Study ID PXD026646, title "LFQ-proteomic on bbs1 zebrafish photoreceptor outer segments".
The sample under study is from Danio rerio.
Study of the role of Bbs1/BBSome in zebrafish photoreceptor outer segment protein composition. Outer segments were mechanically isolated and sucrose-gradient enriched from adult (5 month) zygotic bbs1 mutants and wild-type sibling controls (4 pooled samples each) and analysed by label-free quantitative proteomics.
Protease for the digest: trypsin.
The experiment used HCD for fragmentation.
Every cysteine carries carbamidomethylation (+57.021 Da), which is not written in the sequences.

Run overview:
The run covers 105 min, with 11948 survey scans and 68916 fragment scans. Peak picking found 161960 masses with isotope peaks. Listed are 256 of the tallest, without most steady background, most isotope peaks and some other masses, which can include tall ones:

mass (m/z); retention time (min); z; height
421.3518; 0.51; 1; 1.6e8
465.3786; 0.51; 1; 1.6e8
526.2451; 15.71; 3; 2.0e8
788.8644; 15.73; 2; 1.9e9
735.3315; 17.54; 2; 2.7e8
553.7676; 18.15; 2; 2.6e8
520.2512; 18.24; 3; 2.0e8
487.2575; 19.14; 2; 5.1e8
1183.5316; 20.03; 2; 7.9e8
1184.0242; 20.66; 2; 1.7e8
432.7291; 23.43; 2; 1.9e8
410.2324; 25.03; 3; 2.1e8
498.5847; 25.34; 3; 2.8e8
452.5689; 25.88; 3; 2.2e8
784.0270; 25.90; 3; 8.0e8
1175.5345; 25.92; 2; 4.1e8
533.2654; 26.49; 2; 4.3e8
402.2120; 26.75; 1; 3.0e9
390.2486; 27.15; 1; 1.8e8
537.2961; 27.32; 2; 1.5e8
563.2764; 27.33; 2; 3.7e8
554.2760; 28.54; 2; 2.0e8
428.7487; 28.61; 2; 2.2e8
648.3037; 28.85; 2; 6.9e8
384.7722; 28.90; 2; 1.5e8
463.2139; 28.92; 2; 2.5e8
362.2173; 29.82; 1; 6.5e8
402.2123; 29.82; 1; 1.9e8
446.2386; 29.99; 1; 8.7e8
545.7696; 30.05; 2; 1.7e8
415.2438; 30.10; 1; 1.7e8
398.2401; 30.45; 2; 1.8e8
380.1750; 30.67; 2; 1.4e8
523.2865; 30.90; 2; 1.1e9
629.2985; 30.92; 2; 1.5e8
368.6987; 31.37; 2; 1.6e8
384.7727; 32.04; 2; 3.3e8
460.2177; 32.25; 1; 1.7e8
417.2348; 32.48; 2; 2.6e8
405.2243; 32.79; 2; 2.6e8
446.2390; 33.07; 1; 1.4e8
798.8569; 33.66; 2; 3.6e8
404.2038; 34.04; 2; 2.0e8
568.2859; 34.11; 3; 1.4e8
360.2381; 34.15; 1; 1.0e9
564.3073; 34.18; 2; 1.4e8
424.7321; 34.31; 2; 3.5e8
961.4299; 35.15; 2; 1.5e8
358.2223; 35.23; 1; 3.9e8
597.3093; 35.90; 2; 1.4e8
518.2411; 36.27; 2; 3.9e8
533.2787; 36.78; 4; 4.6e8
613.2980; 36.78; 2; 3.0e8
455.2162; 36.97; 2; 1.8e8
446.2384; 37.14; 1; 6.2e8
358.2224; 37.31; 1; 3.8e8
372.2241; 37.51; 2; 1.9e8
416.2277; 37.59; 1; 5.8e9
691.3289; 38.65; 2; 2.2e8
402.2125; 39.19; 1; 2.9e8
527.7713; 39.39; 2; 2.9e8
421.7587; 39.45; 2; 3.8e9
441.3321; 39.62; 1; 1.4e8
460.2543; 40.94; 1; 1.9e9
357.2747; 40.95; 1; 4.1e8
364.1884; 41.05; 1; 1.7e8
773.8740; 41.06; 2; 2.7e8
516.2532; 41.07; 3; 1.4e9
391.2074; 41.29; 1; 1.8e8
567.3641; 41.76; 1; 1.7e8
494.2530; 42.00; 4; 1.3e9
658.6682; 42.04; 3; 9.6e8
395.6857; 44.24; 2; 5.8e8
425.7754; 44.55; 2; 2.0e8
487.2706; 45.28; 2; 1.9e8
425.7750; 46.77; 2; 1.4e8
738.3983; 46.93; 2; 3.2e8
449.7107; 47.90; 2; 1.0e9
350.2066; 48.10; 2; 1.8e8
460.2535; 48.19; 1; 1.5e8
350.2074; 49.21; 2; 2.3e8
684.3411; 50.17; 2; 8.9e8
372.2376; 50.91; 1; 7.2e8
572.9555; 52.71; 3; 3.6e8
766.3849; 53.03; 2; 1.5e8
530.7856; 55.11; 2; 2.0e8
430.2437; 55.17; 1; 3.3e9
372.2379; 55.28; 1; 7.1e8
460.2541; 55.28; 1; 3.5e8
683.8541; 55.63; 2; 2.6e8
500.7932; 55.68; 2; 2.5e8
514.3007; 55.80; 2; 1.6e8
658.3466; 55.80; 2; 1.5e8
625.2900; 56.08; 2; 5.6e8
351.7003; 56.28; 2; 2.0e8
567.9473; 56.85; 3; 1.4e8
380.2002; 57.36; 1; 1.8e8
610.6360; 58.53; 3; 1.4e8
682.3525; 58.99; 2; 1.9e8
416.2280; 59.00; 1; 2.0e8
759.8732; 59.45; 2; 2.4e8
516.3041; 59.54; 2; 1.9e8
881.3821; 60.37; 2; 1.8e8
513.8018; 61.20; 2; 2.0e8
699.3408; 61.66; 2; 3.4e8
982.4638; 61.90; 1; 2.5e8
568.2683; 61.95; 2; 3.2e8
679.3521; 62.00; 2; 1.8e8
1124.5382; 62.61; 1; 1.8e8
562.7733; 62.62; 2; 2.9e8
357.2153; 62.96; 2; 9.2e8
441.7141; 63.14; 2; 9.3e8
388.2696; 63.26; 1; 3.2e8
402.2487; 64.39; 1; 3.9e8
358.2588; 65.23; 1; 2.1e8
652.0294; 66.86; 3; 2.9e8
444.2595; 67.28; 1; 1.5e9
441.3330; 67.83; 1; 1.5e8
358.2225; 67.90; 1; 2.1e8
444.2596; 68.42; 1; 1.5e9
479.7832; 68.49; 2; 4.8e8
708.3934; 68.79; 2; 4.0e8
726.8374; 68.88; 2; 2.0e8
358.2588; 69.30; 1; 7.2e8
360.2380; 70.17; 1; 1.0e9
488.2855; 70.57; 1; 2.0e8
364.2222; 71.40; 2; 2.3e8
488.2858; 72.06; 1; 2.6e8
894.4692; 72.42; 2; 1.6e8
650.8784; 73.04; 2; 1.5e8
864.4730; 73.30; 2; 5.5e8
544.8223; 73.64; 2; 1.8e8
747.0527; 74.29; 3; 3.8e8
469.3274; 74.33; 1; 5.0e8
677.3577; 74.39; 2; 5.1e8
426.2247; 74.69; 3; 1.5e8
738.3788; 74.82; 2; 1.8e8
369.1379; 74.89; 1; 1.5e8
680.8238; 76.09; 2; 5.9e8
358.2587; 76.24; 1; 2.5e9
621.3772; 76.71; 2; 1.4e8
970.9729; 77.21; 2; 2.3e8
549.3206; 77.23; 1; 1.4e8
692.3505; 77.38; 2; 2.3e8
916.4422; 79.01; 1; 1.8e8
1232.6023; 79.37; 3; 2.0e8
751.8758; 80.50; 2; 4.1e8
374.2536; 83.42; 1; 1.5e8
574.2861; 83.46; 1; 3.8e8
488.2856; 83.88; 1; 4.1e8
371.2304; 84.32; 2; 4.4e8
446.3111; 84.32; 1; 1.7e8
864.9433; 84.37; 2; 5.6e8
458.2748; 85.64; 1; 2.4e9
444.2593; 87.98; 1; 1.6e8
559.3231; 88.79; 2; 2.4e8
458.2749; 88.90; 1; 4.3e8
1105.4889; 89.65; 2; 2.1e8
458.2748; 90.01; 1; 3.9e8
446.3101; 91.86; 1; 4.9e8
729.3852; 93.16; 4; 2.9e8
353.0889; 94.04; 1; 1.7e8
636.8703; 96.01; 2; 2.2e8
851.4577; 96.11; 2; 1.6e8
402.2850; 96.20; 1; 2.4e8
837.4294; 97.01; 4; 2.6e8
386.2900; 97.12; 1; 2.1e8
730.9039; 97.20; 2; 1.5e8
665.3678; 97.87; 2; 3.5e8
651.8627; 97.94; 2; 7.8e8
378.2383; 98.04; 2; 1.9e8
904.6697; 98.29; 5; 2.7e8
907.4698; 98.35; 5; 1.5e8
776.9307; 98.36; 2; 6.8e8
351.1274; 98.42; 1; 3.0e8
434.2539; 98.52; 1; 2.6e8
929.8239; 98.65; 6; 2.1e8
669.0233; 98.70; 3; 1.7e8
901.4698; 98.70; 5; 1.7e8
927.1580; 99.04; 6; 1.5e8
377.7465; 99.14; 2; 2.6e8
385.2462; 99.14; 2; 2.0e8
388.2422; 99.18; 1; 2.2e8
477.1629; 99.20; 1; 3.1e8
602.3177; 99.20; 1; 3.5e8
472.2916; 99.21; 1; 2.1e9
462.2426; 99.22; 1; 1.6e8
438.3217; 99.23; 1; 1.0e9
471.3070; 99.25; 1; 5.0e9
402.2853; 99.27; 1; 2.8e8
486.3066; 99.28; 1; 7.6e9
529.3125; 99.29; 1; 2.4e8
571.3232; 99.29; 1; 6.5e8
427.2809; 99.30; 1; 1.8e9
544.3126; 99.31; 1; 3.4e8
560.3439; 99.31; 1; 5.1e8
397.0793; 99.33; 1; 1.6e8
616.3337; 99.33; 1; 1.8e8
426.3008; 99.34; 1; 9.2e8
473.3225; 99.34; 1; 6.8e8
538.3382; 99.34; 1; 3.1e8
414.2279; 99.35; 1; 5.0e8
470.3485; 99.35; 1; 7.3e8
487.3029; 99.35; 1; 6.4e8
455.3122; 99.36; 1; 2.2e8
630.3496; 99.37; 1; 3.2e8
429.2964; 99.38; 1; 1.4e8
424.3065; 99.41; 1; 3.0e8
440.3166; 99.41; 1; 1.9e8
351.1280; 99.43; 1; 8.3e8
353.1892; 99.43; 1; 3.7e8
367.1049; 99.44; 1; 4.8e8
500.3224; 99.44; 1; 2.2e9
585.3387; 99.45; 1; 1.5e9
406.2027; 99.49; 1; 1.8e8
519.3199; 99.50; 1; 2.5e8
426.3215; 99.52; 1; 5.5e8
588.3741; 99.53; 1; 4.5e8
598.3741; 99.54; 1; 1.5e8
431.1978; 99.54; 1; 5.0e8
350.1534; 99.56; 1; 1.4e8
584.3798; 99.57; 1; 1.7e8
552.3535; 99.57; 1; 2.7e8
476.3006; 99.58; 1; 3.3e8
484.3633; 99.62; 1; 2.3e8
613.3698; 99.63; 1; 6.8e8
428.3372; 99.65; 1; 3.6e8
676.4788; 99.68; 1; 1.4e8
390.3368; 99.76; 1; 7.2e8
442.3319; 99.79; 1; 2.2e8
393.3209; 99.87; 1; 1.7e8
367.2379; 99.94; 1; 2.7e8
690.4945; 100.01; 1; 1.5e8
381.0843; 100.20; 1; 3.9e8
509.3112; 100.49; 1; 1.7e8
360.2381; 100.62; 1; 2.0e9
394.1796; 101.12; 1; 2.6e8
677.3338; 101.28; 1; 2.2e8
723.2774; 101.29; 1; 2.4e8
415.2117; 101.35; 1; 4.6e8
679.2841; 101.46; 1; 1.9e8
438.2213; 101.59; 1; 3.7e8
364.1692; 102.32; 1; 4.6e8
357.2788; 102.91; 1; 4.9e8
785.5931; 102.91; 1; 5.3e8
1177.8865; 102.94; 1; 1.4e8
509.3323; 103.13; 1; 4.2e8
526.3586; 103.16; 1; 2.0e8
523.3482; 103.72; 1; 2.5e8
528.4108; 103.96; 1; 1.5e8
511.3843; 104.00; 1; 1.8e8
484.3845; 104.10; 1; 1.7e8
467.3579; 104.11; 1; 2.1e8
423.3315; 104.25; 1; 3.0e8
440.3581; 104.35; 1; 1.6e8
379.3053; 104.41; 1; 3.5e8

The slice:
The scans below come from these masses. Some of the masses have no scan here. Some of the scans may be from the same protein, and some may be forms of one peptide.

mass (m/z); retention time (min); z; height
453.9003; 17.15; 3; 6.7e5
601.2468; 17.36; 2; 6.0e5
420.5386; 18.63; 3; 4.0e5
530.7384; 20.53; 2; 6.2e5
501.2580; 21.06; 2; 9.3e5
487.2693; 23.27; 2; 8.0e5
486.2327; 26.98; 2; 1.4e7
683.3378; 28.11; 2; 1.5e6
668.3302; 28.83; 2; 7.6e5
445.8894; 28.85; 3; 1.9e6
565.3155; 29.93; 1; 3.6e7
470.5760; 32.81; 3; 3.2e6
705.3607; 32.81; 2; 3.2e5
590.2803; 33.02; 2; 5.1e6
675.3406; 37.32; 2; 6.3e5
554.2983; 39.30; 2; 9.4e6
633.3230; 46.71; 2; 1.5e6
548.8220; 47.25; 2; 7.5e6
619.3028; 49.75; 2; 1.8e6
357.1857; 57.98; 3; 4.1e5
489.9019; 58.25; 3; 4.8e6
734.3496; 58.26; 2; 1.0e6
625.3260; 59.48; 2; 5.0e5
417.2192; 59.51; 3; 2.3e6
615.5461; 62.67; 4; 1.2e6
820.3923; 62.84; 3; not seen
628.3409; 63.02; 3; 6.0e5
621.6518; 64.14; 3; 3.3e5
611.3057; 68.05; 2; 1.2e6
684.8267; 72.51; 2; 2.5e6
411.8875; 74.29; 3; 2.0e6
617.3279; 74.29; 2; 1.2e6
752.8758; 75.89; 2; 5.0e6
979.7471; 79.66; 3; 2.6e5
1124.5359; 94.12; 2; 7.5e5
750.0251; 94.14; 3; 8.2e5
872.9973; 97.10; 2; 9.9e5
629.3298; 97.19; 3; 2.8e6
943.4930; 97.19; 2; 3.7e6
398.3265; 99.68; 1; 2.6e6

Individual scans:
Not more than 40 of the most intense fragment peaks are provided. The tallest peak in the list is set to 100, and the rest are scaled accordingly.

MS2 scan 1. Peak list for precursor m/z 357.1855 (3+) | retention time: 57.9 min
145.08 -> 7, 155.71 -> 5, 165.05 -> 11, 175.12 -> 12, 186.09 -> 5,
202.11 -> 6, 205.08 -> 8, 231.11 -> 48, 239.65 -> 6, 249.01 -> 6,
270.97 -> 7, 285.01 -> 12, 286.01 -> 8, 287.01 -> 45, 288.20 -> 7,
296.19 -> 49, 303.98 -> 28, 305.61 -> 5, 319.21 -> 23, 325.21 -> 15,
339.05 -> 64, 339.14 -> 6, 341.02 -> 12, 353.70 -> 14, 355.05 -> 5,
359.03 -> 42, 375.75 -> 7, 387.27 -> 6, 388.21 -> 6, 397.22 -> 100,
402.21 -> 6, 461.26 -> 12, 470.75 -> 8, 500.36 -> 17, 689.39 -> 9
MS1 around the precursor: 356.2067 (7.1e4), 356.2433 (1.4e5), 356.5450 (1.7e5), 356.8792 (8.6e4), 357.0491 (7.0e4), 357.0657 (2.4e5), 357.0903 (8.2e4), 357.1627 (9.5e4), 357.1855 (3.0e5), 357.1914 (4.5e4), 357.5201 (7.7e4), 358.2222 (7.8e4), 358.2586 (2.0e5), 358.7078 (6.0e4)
What each peak is:
175.12 y1
239.65 y3^2
296.19 y4^2
353.70 y5^2
397.22 y6^2
470.75 y7^2
461.26 y3-17
388.21 y6-18^2
What it could be:
  EFSDIFRR	almost certain, 99%

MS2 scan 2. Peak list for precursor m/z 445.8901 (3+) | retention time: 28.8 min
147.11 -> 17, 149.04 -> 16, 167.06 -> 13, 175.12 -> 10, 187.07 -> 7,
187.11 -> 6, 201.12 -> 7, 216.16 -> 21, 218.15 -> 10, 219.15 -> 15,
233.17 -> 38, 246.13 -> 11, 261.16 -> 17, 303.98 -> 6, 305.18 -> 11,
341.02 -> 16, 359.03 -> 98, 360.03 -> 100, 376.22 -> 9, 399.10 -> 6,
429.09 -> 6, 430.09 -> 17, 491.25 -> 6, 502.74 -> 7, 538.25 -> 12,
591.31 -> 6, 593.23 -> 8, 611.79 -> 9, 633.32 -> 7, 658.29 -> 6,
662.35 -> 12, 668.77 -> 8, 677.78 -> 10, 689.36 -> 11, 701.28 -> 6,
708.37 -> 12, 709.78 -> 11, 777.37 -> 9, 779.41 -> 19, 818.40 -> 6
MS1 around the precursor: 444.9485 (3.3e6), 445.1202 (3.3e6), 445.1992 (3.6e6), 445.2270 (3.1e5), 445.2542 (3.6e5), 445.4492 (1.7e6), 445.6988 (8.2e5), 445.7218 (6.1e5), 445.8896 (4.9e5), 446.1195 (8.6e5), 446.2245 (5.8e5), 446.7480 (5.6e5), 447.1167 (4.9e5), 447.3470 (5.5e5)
What each peak is:
175.12 y1
689.36 y5
818.40 y6
502.74 y8^2
538.25 y9^2
611.79 y10^2
261.16 b2
233.17 a2
What it could be:
  LFADAEEEQKR	almost certain, 99%

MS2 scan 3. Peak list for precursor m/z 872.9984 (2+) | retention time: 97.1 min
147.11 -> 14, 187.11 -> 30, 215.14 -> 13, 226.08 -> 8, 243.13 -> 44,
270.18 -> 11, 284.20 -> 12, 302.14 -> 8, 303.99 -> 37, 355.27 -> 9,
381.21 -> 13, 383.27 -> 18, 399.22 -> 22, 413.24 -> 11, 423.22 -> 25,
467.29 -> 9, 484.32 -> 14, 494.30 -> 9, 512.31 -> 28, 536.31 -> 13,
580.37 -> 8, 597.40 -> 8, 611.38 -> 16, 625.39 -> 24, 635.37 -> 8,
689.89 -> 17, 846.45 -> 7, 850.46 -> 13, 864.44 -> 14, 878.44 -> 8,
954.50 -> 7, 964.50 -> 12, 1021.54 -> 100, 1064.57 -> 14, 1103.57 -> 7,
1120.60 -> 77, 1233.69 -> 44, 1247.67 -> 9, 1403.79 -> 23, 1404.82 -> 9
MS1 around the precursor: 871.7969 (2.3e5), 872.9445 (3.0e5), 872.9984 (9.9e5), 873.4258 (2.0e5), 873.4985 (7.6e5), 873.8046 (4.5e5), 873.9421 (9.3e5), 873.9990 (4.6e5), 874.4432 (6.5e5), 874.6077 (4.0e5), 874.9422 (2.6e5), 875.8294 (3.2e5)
What each peak is:
147.11 y1
423.22 y3
536.31 y4
635.37 y5
850.46 y7
964.50 y8
1021.54 y9
1120.60 y10
1233.69 y11
1403.79 y13
243.13 b2
399.22 b4
512.31 b5
625.39 b6
1103.57 y10-17
381.21 b4-18
494.30 b5-18
215.14 a2
484.32 a5
597.40 a6
270.18 int VGL
284.20 int GLL
383.27 int VGLL
What it could be:
  IEVGLLVGNSQVIFEK	almost certain, 99%

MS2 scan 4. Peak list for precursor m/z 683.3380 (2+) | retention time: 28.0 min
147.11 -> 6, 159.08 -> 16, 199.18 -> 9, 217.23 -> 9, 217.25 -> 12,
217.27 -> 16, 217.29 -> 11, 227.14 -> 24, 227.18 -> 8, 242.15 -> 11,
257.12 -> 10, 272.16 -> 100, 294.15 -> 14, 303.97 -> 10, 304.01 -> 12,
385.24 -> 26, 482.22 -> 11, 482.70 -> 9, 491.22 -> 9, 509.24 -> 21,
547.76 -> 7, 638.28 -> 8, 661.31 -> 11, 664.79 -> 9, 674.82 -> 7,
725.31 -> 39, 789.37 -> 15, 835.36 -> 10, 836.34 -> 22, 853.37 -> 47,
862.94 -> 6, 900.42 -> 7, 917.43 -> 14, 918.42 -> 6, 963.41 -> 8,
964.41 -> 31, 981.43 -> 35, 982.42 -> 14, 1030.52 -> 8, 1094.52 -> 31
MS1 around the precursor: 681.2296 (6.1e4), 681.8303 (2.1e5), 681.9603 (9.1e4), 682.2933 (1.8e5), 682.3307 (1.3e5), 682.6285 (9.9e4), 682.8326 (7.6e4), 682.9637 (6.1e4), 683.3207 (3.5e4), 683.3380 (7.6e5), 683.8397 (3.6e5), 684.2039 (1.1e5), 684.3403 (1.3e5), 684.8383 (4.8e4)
What each peak is:
147.11 y1
294.15 y2
509.24 y4
638.28 y5
725.31 y6
853.37 y7
981.43 y8
491.22 y8^2
1094.52 y9
547.76 y9^2
159.08 b2
272.16 b3
385.24 b4
789.37 y7-64
835.36 y7-18
836.34 y7-17
917.43 y8-64
963.41 y8-18
964.41 y8-17
482.22 y8-18^2
482.70 y8-17^2
1030.52 y9-64
674.82 precursor-17^2
199.18 int LL-28
227.18 int LL
242.15 int LQ
257.12 int QQ
What it could be:
  SALLQQSESQM[Oxidation]K	almost certain, 99%

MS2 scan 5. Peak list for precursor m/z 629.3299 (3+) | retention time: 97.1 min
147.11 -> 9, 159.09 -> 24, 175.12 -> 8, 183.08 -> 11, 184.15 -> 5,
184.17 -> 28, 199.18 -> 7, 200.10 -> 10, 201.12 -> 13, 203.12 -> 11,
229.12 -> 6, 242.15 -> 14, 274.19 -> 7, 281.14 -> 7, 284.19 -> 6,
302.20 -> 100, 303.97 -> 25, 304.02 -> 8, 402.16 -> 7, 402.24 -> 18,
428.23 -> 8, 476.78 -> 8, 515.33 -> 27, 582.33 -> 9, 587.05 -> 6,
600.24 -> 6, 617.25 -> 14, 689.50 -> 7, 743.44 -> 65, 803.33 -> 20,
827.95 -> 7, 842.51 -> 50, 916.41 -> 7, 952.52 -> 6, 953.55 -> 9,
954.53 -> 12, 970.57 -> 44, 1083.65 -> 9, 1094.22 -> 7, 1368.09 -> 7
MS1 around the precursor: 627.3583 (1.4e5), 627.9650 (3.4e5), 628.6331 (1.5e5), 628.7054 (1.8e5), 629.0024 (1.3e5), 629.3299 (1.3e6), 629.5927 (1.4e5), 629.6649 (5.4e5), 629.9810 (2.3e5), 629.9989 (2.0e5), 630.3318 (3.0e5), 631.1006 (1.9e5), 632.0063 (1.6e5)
What each peak is:
175.12 y1
274.19 y2
402.24 y3
515.33 y4
743.44 y6
842.51 y7
970.57 y8
1083.65 y9
200.10 b2
402.16 b4
617.25 b6
803.33 b7
953.55 y8-17
476.78 y8-18^2
183.08 b2-17
201.12 int DL-28
229.12 int DL
242.15 int LQ
428.23 int QWL
159.09 imm(W)
What it could be:
  AQDSSQWLQVDLLQVR	almost certain, 99%

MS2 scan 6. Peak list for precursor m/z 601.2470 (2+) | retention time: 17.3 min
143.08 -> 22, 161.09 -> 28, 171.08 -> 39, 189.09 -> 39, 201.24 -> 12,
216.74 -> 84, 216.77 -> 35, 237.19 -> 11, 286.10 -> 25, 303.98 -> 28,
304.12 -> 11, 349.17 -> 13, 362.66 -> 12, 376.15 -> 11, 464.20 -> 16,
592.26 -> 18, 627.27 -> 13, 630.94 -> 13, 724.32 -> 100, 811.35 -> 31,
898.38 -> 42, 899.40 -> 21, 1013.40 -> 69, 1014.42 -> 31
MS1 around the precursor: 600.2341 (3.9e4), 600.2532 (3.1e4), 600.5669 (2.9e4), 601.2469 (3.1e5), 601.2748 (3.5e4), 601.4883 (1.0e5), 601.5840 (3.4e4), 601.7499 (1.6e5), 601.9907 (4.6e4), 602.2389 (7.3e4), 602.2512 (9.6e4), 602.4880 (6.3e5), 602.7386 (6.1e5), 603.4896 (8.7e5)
What each peak is:
349.17 y3
464.20 y4
627.27 y5
724.32 y6
362.66 y6^2
811.35 y7
898.38 y8
1013.40 y9
189.09 b2
304.12 b3
171.08 b2-18
286.10 b3-18
161.09 a2
376.15 int PYD
What it could be:
  STDSSPYDSDK	almost certain, 99%

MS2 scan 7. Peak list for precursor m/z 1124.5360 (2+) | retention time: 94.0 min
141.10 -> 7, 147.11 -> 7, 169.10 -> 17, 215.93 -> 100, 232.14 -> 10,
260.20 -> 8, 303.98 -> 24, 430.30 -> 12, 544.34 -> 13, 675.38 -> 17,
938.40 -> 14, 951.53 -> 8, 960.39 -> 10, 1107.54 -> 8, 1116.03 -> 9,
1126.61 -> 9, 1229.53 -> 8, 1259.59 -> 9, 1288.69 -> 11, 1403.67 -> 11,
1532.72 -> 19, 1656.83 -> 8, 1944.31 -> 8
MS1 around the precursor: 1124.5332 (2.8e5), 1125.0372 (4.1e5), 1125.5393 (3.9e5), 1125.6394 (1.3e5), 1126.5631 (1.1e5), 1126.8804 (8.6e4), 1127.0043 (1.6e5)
What each peak is:
147.11 y1
260.20 y2
430.30 y4
544.34 y5
675.38 y6
951.53 y8
1403.67 y12
1532.72 y13
169.10 b2
960.39 b9
141.10 a2
1116.03 precursor-17^2
What it could be:
  PAFGTNQEDYSSYIMNGIIK	almost certain, 99%

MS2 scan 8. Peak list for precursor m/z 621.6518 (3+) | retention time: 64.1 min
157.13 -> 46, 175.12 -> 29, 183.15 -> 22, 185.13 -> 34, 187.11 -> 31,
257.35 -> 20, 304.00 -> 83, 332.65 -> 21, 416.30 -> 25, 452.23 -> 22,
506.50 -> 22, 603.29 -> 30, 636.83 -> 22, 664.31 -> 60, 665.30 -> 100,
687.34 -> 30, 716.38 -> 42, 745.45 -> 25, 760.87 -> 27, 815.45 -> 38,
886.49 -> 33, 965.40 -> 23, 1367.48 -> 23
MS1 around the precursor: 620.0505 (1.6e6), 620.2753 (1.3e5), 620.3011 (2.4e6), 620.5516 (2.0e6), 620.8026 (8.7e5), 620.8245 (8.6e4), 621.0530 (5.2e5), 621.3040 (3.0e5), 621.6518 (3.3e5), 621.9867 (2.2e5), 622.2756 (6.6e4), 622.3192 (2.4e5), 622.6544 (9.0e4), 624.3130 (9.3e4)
What each peak is:
175.12 y1
603.29 y4
716.38 y5
815.45 y6
886.49 y7
636.83 y10^2
687.34 y11^2
760.87 y12^2
185.13 b2
157.13 a2
What it could be:
  LASAFTEEQAVLYHQR	almost certain, 99%

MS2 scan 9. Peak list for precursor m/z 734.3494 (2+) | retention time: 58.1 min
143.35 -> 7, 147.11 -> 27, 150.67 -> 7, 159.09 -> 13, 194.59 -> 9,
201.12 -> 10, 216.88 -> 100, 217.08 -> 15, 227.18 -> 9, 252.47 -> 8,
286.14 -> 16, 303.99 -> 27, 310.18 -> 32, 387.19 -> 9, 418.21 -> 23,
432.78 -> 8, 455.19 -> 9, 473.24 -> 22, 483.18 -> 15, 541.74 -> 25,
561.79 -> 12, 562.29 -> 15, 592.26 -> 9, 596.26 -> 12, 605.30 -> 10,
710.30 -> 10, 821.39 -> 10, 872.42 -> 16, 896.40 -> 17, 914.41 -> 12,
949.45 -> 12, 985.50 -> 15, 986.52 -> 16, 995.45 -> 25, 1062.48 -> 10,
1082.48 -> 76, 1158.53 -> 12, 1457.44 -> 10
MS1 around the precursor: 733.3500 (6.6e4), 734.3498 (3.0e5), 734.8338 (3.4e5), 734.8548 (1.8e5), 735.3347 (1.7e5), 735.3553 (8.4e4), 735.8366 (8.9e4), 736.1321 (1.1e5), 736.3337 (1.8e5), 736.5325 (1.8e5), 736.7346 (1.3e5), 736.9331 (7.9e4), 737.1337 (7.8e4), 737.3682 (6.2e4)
What each peak is:
147.11 y1
310.18 y2
473.24 y3
872.42 y6
985.50 y7
561.79 y8^2
217.08 b2
483.18 b4
596.26 b5
710.30 b6
896.40 b7
995.45 b8
1158.53 b9
455.19 a4
159.09 imm(W)
562.29 y8^2 M+1
What it could be:
  SEEHLNWVYYK	almost certain, 99%

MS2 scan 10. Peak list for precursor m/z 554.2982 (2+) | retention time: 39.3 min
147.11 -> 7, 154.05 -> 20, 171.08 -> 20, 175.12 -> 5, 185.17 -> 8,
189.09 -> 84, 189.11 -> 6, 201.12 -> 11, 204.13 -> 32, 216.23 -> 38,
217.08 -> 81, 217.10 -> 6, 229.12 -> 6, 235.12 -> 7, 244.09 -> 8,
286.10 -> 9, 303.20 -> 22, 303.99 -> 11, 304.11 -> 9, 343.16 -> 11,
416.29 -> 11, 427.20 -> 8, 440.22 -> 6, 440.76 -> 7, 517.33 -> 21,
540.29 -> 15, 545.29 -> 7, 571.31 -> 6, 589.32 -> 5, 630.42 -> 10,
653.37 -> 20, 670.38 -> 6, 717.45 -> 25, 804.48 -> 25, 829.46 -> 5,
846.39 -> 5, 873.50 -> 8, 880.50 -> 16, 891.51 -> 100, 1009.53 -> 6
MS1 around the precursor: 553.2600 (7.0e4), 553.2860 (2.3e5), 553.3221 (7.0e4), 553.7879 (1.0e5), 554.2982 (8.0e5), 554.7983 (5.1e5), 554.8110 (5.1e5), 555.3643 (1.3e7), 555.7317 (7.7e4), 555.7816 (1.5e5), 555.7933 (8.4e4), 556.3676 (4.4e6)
What each peak is:
147.11 y1
204.13 y2
303.20 y3
416.29 y4
517.33 y5
630.42 y6
717.45 y7
804.48 y8
891.51 y9
217.08 b2
304.11 b3
873.50 y9-18
286.10 b3-18
189.09 a2
545.29 precursor-18^2
201.12 int SL
What it could be:
  SESSSLTLVGK	almost certain, 99%
Probably mixed in: VENILLHDR, charge 2, m/z 554.81; its peaks: y1 175.12, b2 229.12, b3 343.16, y3 427.20, y4 540.29, y5 653.37, y7 880.50

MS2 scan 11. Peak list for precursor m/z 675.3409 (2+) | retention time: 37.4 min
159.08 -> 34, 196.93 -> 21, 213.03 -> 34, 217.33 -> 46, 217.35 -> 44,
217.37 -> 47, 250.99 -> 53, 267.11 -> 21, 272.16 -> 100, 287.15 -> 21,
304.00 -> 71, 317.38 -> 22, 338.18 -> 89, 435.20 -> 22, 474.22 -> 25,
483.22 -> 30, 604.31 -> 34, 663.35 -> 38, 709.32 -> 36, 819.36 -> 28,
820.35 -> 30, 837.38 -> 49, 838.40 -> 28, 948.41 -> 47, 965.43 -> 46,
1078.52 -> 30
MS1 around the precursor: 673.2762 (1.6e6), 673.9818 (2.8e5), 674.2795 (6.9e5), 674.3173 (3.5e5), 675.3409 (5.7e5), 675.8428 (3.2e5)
Relative to scan 4, this peptide measures about 15.99 Da lighter. Shared peaks include scan 4's b2 and b3. Shifted by that mass, divided by the ion's charge: scan 4's y6 to 709.32, y7 to 837.38, y8 to 965.43, y8^2 to 483.22, y9 to 1078.52.
What each peak is:
709.32 y6
837.38 y7
965.43 y8
483.22 y8^2
1078.52 y9
159.08 b2
272.16 b3
819.36 y7-18
820.35 y7-17
948.41 y8-17
474.22 y8-18^2
What it could be:
  SALLQQSESQMK	highly likely, 90%

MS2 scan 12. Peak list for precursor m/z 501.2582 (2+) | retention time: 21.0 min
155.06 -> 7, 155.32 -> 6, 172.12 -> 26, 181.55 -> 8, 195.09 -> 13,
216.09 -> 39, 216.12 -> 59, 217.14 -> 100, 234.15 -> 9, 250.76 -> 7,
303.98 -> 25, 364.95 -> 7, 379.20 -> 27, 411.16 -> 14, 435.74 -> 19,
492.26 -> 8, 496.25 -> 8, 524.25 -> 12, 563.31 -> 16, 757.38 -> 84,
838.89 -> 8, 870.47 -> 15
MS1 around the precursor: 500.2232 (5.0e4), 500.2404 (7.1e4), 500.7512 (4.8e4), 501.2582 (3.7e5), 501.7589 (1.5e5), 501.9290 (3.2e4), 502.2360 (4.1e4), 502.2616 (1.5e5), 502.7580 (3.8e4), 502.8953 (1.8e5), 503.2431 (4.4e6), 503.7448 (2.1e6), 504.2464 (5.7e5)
What each peak is:
234.15 y2
563.31 y5
757.38 y7
379.20 y7^2
870.47 y8
435.74 y8^2
217.14 a2
492.26 precursor-18^2
195.09 int GH
411.16 int GHSE
What it could be:
  MIGHSEISK	almost certain, 99%

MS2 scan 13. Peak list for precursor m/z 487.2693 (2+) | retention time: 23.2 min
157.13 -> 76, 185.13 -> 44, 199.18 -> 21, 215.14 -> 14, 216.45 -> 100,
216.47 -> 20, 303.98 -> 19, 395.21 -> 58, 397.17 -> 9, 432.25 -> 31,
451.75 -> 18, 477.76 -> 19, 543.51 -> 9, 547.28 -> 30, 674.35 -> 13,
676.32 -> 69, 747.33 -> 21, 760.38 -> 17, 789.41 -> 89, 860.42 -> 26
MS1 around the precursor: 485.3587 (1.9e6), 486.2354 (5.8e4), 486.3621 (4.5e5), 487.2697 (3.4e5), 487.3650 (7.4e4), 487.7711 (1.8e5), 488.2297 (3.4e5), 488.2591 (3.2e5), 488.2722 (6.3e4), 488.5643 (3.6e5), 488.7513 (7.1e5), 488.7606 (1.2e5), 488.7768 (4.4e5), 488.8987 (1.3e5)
What each peak is:
432.25 y3
547.28 y4
676.32 y5
789.41 y6
395.21 y6^2
451.75 y7^2
185.13 b2
157.13 a2
What it could be:
  ALLEDERK	almost certain, 99%

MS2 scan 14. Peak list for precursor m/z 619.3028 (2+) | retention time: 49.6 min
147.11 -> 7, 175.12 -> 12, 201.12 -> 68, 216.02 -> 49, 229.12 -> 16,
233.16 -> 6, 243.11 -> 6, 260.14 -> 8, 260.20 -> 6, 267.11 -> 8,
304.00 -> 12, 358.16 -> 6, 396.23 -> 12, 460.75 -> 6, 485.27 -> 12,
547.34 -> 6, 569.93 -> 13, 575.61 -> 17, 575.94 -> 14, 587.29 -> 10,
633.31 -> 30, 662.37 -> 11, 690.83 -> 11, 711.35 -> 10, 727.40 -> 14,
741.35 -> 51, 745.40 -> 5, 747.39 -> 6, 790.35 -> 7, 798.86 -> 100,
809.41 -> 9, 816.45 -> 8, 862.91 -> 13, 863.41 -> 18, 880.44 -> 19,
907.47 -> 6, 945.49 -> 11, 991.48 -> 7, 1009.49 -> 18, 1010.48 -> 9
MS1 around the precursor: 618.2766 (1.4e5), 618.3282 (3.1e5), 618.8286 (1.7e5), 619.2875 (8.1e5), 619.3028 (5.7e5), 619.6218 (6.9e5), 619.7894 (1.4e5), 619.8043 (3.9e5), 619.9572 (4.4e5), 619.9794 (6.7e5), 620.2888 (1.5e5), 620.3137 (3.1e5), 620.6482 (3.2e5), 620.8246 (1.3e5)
What each peak is:
147.11 y1
260.20 y2
547.34 y5
662.37 y6
809.41 y7
880.44 y8
1009.49 y9
229.12 b2
358.16 b3
816.45 y8-64
863.41 y8-17
945.49 y9-64
991.48 y9-18
201.12 a2
What it could be:
  DIEAM[Oxidation]DSSILK	almost certain, 99%

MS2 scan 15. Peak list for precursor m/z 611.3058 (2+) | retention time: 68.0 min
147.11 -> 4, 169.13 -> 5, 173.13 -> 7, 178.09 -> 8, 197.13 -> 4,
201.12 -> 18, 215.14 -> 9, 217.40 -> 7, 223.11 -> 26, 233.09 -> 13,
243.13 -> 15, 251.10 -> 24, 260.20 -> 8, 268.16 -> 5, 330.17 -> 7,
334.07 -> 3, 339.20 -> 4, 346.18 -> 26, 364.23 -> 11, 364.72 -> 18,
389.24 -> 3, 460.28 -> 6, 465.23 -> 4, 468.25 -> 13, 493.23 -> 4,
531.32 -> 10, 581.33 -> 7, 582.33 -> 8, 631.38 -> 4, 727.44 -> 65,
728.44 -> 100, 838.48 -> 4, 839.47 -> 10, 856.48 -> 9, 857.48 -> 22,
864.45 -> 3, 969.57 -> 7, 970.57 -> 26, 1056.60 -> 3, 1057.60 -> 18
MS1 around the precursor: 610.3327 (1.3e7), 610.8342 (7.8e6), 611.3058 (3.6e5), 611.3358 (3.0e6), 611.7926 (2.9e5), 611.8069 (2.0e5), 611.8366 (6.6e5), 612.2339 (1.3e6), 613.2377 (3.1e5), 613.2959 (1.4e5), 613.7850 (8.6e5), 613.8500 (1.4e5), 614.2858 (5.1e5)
Against scan 14, this peptide measures about 15.99 Da lighter. The peaks in common include scan 14's y1 and y2. Shifted by that mass: that scan's y8 to 864.45.
What each peak is:
147.11 y1
260.20 y2
864.45 y8
201.12 a2
330.17 a3
What it could be:
  DIEAMDSSILK	highly likely, 90%

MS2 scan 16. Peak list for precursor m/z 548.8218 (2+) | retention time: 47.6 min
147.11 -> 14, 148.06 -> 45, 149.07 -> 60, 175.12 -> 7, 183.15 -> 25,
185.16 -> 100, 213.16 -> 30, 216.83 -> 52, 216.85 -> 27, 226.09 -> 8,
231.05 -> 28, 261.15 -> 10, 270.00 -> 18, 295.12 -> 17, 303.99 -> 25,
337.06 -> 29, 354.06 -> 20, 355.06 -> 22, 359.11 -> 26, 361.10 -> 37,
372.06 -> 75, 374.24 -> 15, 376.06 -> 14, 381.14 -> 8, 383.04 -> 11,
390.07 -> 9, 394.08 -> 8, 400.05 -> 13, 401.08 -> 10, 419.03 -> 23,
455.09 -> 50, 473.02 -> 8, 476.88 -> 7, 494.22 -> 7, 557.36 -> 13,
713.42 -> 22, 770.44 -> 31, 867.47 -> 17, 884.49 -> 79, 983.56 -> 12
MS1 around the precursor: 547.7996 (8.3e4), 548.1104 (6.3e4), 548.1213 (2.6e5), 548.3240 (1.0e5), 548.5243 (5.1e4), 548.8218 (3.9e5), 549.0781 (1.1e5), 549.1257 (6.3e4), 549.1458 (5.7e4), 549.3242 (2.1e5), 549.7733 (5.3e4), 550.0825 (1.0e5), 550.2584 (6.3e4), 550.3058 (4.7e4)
What each peak is:
147.11 y1
261.15 y2
374.24 y3
713.42 y6
770.44 y7
884.49 y8
983.56 y9
213.16 b2
867.47 y8-17
185.16 a2
What it could be:
  IVNGPEILNK	almost certain, 99%

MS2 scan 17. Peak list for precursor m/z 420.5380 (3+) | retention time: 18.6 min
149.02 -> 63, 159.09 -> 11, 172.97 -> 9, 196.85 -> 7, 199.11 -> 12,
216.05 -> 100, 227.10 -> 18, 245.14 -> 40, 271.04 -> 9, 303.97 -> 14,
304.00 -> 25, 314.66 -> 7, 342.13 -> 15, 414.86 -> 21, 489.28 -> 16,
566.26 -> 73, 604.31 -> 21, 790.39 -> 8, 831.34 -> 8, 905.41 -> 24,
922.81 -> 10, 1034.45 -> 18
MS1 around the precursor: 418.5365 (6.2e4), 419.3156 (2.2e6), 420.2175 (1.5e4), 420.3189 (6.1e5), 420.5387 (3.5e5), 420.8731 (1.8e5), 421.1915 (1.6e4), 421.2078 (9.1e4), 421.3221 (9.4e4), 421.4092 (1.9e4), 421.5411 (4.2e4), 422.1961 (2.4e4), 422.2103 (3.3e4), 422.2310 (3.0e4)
What each peak is:
489.28 y4
245.14 y4^2
604.31 y5
790.39 y6
905.41 y7
1034.45 y8
566.26 y9^2
227.10 b4-17^2
414.86 precursor-17^3
342.13 int PED
159.09 imm(W)
What it could be:
  KPEDWDDRAK	almost certain, 99%

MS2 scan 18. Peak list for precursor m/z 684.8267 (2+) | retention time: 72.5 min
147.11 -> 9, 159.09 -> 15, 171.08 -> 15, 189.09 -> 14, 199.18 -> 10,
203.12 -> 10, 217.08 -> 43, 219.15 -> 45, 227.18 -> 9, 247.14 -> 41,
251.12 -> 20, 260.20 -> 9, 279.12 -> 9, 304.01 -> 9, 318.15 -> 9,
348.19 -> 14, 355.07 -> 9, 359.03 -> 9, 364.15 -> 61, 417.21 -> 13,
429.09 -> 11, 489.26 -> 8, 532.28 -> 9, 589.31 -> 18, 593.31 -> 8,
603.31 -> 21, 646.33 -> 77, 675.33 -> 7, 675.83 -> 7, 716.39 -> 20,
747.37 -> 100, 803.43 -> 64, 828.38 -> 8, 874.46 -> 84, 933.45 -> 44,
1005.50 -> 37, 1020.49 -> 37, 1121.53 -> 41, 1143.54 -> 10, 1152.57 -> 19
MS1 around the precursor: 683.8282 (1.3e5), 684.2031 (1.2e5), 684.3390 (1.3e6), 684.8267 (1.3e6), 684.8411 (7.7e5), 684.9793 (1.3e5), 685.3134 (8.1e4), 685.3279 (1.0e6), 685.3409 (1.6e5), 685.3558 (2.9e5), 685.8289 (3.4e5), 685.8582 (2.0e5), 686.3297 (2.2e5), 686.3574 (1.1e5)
What each peak is:
147.11 y1
260.20 y2
603.31 y5
716.39 y6
803.43 y7
874.46 y8
1005.50 y9
1152.57 y10
217.08 b2
364.15 b3
189.09 a2
675.83 precursor-18^2
What it could be:
  TDFMASLNNDIK	almost certain, 99%

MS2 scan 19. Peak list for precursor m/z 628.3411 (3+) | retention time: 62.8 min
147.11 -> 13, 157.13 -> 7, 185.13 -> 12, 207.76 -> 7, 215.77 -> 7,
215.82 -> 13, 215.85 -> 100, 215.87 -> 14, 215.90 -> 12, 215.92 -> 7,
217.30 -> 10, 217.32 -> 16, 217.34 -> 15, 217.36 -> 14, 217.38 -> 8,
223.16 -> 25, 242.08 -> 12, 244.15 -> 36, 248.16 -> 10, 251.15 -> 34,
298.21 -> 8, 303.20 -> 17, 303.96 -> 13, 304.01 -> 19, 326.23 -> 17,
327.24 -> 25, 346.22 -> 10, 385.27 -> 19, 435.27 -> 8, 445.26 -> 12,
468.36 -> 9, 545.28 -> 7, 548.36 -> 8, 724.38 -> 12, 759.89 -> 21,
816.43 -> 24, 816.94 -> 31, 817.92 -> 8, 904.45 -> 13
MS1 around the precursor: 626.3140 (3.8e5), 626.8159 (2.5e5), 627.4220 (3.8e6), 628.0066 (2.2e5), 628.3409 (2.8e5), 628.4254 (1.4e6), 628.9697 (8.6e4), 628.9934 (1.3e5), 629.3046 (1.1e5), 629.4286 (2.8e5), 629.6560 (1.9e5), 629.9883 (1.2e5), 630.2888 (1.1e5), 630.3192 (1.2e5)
What each peak is:
147.11 y1
248.16 y2
904.45 y8
724.38 y13^2
759.89 y14^2
816.43 y15^2
251.15 b2
435.27 b4
548.36 b5
817.92 b15^2
346.22 b3-18
223.16 a2
What it could be:
  HLLALTSELANARDETK via the M+1 peak	highly likely, 90%

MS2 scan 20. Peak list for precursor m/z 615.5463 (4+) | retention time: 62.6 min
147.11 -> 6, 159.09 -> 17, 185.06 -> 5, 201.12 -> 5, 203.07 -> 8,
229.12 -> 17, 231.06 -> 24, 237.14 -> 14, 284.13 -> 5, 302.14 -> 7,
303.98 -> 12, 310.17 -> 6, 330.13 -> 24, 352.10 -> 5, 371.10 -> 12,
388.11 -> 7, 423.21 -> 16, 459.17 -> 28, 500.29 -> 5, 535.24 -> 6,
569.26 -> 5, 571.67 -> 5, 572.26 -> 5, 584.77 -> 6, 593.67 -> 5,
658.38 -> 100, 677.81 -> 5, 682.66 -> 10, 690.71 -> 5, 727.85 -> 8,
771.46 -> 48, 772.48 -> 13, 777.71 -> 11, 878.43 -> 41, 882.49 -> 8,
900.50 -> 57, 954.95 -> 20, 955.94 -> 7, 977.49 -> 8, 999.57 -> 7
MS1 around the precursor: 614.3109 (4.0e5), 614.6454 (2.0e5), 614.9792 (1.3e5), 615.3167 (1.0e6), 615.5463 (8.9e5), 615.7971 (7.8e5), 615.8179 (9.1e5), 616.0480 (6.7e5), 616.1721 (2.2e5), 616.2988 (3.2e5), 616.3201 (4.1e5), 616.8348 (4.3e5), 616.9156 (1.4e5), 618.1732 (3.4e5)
What each peak is:
147.11 y1
310.17 y2
878.43 y7
977.49 y8
727.85 y12^2
954.95 y16^2
682.66 y17^3
777.71 y19^3
423.21 int WVH
569.26 int PEIDN
159.09 imm(W)
What it could be:
  GAWVHPEIDNPEHVPDDQIYK	highly likely, 90%

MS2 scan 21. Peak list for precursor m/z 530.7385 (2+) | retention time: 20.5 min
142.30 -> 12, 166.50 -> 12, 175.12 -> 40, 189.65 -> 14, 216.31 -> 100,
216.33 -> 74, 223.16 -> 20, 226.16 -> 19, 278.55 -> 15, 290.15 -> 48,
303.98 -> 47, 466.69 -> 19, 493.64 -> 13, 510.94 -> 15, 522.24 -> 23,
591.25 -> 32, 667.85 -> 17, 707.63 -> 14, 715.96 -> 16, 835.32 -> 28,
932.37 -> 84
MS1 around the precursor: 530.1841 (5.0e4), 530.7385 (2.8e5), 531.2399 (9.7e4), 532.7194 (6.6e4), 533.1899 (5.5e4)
Against scan 17, this peptide measures about 199.13 Da lighter. Shifted by that mass, divided by the ion's charge: scan 17's y4 to 290.15 (y2 here), y6 to 591.25 (y4 here), y8 to 835.32 (y6 here), y9^2 to 466.69 (y7^2 here).
What each peak is:
175.12 y1
290.15 y2
591.25 y4
835.32 y6
932.37 y7
466.69 y7^2
226.16 b2
What it could be:
  KPEDWDDR	almost certain, 99%

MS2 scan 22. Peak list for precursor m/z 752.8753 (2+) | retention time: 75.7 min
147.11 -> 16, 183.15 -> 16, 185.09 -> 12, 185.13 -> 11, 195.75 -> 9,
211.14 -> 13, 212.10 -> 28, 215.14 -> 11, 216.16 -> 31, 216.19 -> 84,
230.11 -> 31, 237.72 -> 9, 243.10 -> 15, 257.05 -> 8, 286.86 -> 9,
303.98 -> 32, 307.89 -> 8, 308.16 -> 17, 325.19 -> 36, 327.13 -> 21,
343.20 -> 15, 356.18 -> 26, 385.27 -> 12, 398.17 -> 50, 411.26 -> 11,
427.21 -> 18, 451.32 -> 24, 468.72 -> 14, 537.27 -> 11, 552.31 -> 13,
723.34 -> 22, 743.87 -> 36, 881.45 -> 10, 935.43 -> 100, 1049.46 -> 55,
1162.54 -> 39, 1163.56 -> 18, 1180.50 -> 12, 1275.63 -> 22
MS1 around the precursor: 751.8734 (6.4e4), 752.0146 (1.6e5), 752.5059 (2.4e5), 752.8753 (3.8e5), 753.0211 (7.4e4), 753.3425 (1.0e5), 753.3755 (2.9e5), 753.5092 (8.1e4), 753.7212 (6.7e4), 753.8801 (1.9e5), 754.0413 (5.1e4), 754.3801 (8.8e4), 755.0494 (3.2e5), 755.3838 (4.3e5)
What each peak is:
147.11 y1
537.27 y4
723.34 y5
935.43 y7
1049.46 y8
1275.63 y10
230.11 b2
343.20 b3
212.10 b2-18
325.19 b3-18
552.31 b5-18
743.87 precursor-18^2
215.14 int TI
What it could be:
  QTIINPDWNFEK	almost certain, 99%

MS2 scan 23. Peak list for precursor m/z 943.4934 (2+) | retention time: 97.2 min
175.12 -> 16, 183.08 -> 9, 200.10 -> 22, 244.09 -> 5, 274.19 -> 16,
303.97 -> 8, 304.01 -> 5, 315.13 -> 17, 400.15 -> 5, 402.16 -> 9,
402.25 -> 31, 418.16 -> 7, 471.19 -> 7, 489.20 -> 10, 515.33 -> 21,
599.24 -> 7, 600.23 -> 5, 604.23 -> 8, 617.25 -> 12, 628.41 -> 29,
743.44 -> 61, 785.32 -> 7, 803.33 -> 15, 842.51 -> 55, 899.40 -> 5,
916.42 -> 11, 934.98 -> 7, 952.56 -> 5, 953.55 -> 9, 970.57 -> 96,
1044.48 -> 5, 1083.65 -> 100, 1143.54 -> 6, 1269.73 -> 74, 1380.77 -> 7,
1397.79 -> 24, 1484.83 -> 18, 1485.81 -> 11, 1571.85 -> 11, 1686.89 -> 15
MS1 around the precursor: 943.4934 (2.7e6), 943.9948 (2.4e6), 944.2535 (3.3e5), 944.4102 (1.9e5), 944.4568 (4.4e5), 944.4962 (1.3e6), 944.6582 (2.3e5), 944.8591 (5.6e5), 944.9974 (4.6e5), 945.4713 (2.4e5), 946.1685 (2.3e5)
Same neutral mass as scan 5, in a different charge state and at about the same time. Recurring here: that scan's y1, y2, y3, y4, y6, y7, y8 and y9.
What each peak is:
175.12 y1
274.19 y2
402.25 y3
515.33 y4
628.41 y5
743.44 y6
842.51 y7
970.57 y8
1083.65 y9
1269.73 y10
1397.79 y11
1484.83 y12
1571.85 y13
1686.89 y14
200.10 b2
315.13 b3
402.16 b4
617.25 b6
803.33 b7
916.42 b8
1044.48 b9
1143.54 b10
952.56 y8-18
953.55 y8-17
1380.77 y11-17
183.08 b2-17
471.19 b5-18
599.24 b6-18
600.23 b6-17
785.32 b7-18
899.40 b8-17
934.98 precursor-17^2
244.09 int QD
418.16 int QDSS
What it could be:
  AQDSSQWLQVDLLQVR	almost certain, 99%

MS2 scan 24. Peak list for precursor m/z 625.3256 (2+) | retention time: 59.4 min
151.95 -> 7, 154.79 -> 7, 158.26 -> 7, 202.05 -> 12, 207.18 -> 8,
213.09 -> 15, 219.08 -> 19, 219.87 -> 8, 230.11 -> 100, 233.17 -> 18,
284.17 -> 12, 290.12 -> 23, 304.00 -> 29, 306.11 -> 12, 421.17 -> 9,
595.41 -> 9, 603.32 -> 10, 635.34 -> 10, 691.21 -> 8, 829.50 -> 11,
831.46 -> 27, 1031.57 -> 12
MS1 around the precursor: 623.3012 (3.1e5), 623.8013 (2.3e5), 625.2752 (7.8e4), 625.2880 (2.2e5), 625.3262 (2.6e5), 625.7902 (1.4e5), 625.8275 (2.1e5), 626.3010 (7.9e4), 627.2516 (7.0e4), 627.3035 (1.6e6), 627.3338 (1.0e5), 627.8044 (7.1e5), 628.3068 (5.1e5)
What each peak is:
284.17 y2
603.32 y5
829.50 y7
1031.57 y9
219.08 b2
290.12 b3
What it could be:
  AM[Oxidation]AMLIATFHK	almost certain, 99%

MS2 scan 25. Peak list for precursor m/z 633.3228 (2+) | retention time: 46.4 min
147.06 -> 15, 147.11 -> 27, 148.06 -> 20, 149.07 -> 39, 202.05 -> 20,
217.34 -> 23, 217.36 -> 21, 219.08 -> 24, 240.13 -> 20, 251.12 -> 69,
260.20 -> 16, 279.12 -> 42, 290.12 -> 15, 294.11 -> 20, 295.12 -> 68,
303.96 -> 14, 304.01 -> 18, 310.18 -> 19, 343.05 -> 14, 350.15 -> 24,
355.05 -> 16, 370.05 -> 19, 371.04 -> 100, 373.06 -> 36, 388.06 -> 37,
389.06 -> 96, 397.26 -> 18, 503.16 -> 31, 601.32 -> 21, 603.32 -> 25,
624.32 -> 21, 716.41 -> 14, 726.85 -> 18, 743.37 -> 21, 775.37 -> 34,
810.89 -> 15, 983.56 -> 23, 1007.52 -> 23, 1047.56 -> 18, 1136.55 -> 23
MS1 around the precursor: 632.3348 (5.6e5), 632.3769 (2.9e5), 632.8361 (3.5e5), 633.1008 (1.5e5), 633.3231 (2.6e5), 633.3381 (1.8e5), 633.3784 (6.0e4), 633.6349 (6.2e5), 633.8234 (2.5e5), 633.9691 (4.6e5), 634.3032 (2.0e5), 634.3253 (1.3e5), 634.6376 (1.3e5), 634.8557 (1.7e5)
Against scan 24, the neutral mass is about 15.99 Da heavier. The peaks in common include that scan's b2, b3 and y5. Shifted by that mass: that scan's y9 to 1047.56.
What each peak is:
147.11 y1
603.32 y5
716.41 y6
1047.56 y9
219.08 b2
290.12 b3
983.56 y9-64
601.32 precursor-64^2
What it could be:
  AM[Oxidation]AM[Oxidation]LIATFHK	highly likely, 90%

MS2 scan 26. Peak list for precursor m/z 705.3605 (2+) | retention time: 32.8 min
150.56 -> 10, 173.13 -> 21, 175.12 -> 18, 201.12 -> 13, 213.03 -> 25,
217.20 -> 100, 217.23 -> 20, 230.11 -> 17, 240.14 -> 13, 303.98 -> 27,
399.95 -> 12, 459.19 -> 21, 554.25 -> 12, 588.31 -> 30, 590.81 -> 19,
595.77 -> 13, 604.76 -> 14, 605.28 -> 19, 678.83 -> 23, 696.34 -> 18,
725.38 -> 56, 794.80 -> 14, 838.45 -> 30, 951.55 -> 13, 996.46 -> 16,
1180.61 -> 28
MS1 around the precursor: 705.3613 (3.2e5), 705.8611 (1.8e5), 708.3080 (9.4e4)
What each peak is:
175.12 y1
588.31 y5
725.38 y6
838.45 y7
951.55 y8
1180.61 y10
590.81 y10^2
230.11 b2
459.19 b4
554.25 b5-18
696.34 precursor-18^2
What it could be:
  TQNDIIHAENVR	almost certain, 99%

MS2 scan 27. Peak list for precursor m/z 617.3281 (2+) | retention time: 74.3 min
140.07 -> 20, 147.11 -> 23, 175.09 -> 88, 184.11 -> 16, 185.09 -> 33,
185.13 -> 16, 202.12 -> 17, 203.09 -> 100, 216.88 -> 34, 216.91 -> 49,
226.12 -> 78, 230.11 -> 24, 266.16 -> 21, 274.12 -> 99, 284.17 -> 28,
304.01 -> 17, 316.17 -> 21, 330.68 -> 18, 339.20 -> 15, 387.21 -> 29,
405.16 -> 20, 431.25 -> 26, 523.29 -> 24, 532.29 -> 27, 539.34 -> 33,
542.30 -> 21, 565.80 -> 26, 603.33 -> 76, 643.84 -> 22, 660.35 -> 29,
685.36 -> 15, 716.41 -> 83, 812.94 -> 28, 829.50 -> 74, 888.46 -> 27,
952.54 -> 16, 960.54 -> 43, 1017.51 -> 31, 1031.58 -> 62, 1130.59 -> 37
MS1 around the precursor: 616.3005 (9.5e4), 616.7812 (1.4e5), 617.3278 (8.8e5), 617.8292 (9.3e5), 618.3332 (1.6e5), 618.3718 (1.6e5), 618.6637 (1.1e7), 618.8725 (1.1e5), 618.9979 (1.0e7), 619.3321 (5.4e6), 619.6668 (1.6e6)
Against scan 24, this peptide measures about 16.00 Da lighter. The peaks in common include scan 24's y2, y5, y7 and y9. Shifted by that mass: that scan's b2 to 203.09, b3 to 274.12.
What each peak is:
147.11 y1
284.17 y2
532.29 y4
603.33 y5
716.41 y6
829.50 y7
960.54 y8
1031.58 y9
203.09 b2
274.12 b3
405.16 b4
266.16 y2-18
175.09 a2
185.13 int IA
316.17 int AML
What it could be:
  AMAMLIATFHK	almost certain, 99%

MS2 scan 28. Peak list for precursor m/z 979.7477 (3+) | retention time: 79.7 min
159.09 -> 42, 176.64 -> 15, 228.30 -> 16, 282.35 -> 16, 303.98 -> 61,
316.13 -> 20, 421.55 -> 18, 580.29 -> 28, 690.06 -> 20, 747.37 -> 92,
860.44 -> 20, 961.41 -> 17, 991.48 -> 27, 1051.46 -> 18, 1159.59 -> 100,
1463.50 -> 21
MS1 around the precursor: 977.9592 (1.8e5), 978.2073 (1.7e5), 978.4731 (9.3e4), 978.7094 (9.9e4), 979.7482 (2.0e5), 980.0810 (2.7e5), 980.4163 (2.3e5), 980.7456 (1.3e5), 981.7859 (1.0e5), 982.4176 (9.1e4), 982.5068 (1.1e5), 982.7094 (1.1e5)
What each peak is:
747.37 y6
860.44 y7
991.48 y8
1159.59 y10
580.29 y10^2
1463.50 b12
316.13 int EW
159.09 imm(W)
What it could be:
  KPEDWDEDM[Oxidation]DGEWEPAMIPNPEYK	about even, 60%

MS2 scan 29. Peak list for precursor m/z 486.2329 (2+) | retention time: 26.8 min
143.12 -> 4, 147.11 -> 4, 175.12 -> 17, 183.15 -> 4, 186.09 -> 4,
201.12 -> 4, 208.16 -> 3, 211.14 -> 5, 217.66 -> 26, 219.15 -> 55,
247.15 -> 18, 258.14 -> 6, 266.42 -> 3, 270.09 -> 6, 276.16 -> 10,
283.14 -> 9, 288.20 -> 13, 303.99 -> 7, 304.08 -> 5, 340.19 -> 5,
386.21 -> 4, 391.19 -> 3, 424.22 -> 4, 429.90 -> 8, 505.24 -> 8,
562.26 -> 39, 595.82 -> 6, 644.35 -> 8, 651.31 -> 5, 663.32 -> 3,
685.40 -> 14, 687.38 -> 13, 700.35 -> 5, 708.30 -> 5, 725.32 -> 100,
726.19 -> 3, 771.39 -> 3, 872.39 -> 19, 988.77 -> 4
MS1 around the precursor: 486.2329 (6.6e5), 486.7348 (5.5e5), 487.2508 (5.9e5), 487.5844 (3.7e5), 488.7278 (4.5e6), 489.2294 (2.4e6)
What each peak is:
175.12 y1
391.19 y3
505.24 y4
562.26 y5
725.32 y6
872.39 y7
247.15 b2
708.30 y6-17
219.15 a2
What it could be:
  VFYGNTDR	almost certain, 99%

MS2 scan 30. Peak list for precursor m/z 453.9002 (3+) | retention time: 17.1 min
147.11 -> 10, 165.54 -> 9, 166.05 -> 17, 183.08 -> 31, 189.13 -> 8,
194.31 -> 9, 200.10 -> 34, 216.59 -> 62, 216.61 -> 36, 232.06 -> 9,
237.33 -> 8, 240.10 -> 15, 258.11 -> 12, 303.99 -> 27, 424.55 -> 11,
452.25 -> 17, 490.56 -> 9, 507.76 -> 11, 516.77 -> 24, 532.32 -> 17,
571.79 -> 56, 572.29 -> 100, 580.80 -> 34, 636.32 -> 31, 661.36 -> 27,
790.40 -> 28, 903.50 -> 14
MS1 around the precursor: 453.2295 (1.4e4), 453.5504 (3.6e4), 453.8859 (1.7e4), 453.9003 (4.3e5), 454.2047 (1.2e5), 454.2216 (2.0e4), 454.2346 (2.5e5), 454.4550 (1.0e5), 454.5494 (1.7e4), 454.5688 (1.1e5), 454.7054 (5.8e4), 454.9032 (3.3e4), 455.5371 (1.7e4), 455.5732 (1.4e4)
What each peak is:
147.11 y1
532.32 y4
661.36 y5
790.40 y6
903.50 y7
452.25 y7^2
516.77 y8^2
580.80 y9^2
200.10 b2
571.79 y9-18^2
572.29 y9-17^2
636.32 y10-17^2
183.08 b2-17
240.10 int QE-18
258.11 int QE
What it could be:
  AQQELEEQTRK	almost certain, 99%

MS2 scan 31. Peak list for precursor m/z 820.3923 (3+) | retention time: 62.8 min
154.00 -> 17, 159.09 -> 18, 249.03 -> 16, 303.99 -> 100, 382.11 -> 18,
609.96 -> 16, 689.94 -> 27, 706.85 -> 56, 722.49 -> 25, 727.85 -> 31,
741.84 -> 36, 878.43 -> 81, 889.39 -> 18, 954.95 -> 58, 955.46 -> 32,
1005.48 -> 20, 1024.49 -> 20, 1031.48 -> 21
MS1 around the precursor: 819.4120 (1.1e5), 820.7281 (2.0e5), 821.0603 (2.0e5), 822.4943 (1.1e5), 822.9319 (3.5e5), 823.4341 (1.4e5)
Same neutral mass as scan 20, at another charge and at about the same time. The peaks in common include scan 20's y7, y12^2 and y16^2.
What each peak is:
878.43 y7
727.85 y12^2
954.95 y16^2
1005.48 b9
741.84 b13^2
159.09 imm(W)
What it could be:
  GAWVHPEIDNPEHVPDDQIYK	about even, 60%

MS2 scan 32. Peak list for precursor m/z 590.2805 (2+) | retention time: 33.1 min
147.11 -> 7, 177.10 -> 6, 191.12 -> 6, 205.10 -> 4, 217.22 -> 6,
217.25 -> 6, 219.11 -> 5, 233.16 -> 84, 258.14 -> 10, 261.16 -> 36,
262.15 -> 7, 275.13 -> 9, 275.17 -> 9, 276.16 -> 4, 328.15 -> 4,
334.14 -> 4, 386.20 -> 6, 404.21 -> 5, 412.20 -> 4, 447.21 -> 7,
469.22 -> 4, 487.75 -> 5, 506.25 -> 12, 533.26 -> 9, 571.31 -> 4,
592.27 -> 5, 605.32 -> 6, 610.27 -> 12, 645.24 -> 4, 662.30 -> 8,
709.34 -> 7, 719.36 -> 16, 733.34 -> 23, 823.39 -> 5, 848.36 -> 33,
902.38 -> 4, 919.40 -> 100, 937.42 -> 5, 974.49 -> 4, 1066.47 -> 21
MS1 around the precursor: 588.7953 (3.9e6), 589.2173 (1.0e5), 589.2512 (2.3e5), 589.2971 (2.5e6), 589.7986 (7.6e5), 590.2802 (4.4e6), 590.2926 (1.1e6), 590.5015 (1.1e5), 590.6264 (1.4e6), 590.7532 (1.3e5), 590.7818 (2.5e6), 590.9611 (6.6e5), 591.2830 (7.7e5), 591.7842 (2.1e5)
Relative to scan 2, the neutral mass is about 156.10 Da lighter. Shared peaks include scan 2's b2. Shifted by that mass: that scan's y5 to 533.26 (y4 here), y6 to 662.30 (y5 here).
What each peak is:
147.11 y1
275.17 y2
404.21 y3
533.26 y4
662.30 y5
733.34 y6
848.36 y7
919.40 y8
1066.47 y9
261.16 b2
258.14 y2-17
386.20 y3-18
902.38 y8-17
233.16 a2
191.12 int FA-28
219.11 int FA
334.14 int FAD
What it could be:
  LFADAEEEQK	almost certain, 99%
Probably mixed in: HHATYVNNLNVTEEK, charge 3, m/z 590.29; its peaks: b2 275.13, y2 276.16, y4 506.25, y5 605.32, b5 610.27, b6 709.34, y6 719.36, b7 823.39, b8 937.42

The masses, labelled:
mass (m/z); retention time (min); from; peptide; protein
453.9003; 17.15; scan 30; AQQELEEQTRK; msna
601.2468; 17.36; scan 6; STDSSPYDSDK; nsfa
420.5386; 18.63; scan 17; KPEDWDDRAK; calr3b
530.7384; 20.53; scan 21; KPEDWDDR; calr3b
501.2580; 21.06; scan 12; MIGHSEISK; nsfa
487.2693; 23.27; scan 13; ALLEDERK; msna
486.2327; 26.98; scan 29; VFYGNTDR; rs1b
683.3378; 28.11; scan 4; SALLQQSESQM[Oxidation]K; msna
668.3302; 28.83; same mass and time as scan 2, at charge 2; LFADAEEEQKR; nsfa
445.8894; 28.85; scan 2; LFADAEEEQKR; nsfa
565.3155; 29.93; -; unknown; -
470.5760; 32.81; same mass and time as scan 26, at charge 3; TQNDIIHAENVR; msna
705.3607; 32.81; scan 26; TQNDIIHAENVR; msna
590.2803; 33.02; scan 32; LFADAEEEQK; nsfa
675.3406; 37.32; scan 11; SALLQQSESQMK; msna
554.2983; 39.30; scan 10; SESSSLTLVGK; nsfa
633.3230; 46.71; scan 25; AM[Oxidation]AM[Oxidation]LIATFHK; icn2
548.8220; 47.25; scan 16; IVNGPEILNK; nsfa
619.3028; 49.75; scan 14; DIEAM[Oxidation]DSSILK; nsfa
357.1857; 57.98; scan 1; EFSDIFRR; nsfa
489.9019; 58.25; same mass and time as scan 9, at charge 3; SEEHLNWVYYK; rs1b
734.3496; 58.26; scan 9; SEEHLNWVYYK; rs1b
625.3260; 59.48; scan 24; AM[Oxidation]AMLIATFHK; icn2
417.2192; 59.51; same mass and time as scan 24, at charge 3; AM[Oxidation]AMLIATFHK; icn2
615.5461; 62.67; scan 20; GAWVHPEIDNPEHVPDDQIYK; calr3b
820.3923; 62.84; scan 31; GAWVHPEIDNPEHVPDDQIYK (uncertain); calr3b, if the peptide is right
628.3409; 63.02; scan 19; HLLALTSELANARDETK via the M+1 peak; msna
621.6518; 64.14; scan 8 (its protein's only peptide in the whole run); LASAFTEEQAVLYHQR; srp68 (rests on one peptide)
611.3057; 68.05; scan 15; DIEAMDSSILK; nsfa
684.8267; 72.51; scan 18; TDFMASLNNDIK; nsfa
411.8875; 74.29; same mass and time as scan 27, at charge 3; AMAMLIATFHK; icn2
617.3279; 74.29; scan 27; AMAMLIATFHK; icn2
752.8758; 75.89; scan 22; QTIINPDWNFEK; nsfa
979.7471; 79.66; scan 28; KPEDWDEDM[Oxidation]DGEWEPAMIPNPEYK (uncertain); calr3b, if the peptide is right
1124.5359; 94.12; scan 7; PAFGTNQEDYSSYIMNGIIK; nsfa
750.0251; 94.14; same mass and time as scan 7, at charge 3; PAFGTNQEDYSSYIMNGIIK; nsfa
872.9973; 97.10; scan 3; IEVGLLVGNSQVIFEK; nsfa
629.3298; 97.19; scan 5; AQDSSQWLQVDLLQVR; rs1b
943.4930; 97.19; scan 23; AQDSSQWLQVDLLQVR; rs1b
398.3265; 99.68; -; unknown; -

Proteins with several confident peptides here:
- Scans 1, 2, 3, 6, 7, 10, 12, 14, 15, 16, 18, 22 and 32: 12 peptides of Vesicle-fusing ATPase (nsfa, A0A8M9PEX3). These scans cover residues 106-116, 151-161, 172-198, 206-217, 226-233, 284-293, 305-315, 478-509 and 573-581 of its 747 residues.
- Scans 4, 11, 13, 19, 26 and 30: 5 peptides of Moesin a (msna, Q66I42). These scans cover residues 321-328, 361-371, 401-412, 523-539 and 541-552 of its 579 residues.
- Scans 5, 9, 23 and 29: 3 peptides of Retinoschisin 1b isoform X1 (rs1b, A0AC58IJJ7). These scans cover residues 142-157, 183-193 and 201-208 of its 250 residues.
- Scans 17, 20 and 21: 3 peptides of Calreticulin (calr3b, A0A0R4IL29). These scans cover residues 216-225 and 288-308 of its 417 residues. Scans 28 and 31 may belong here too.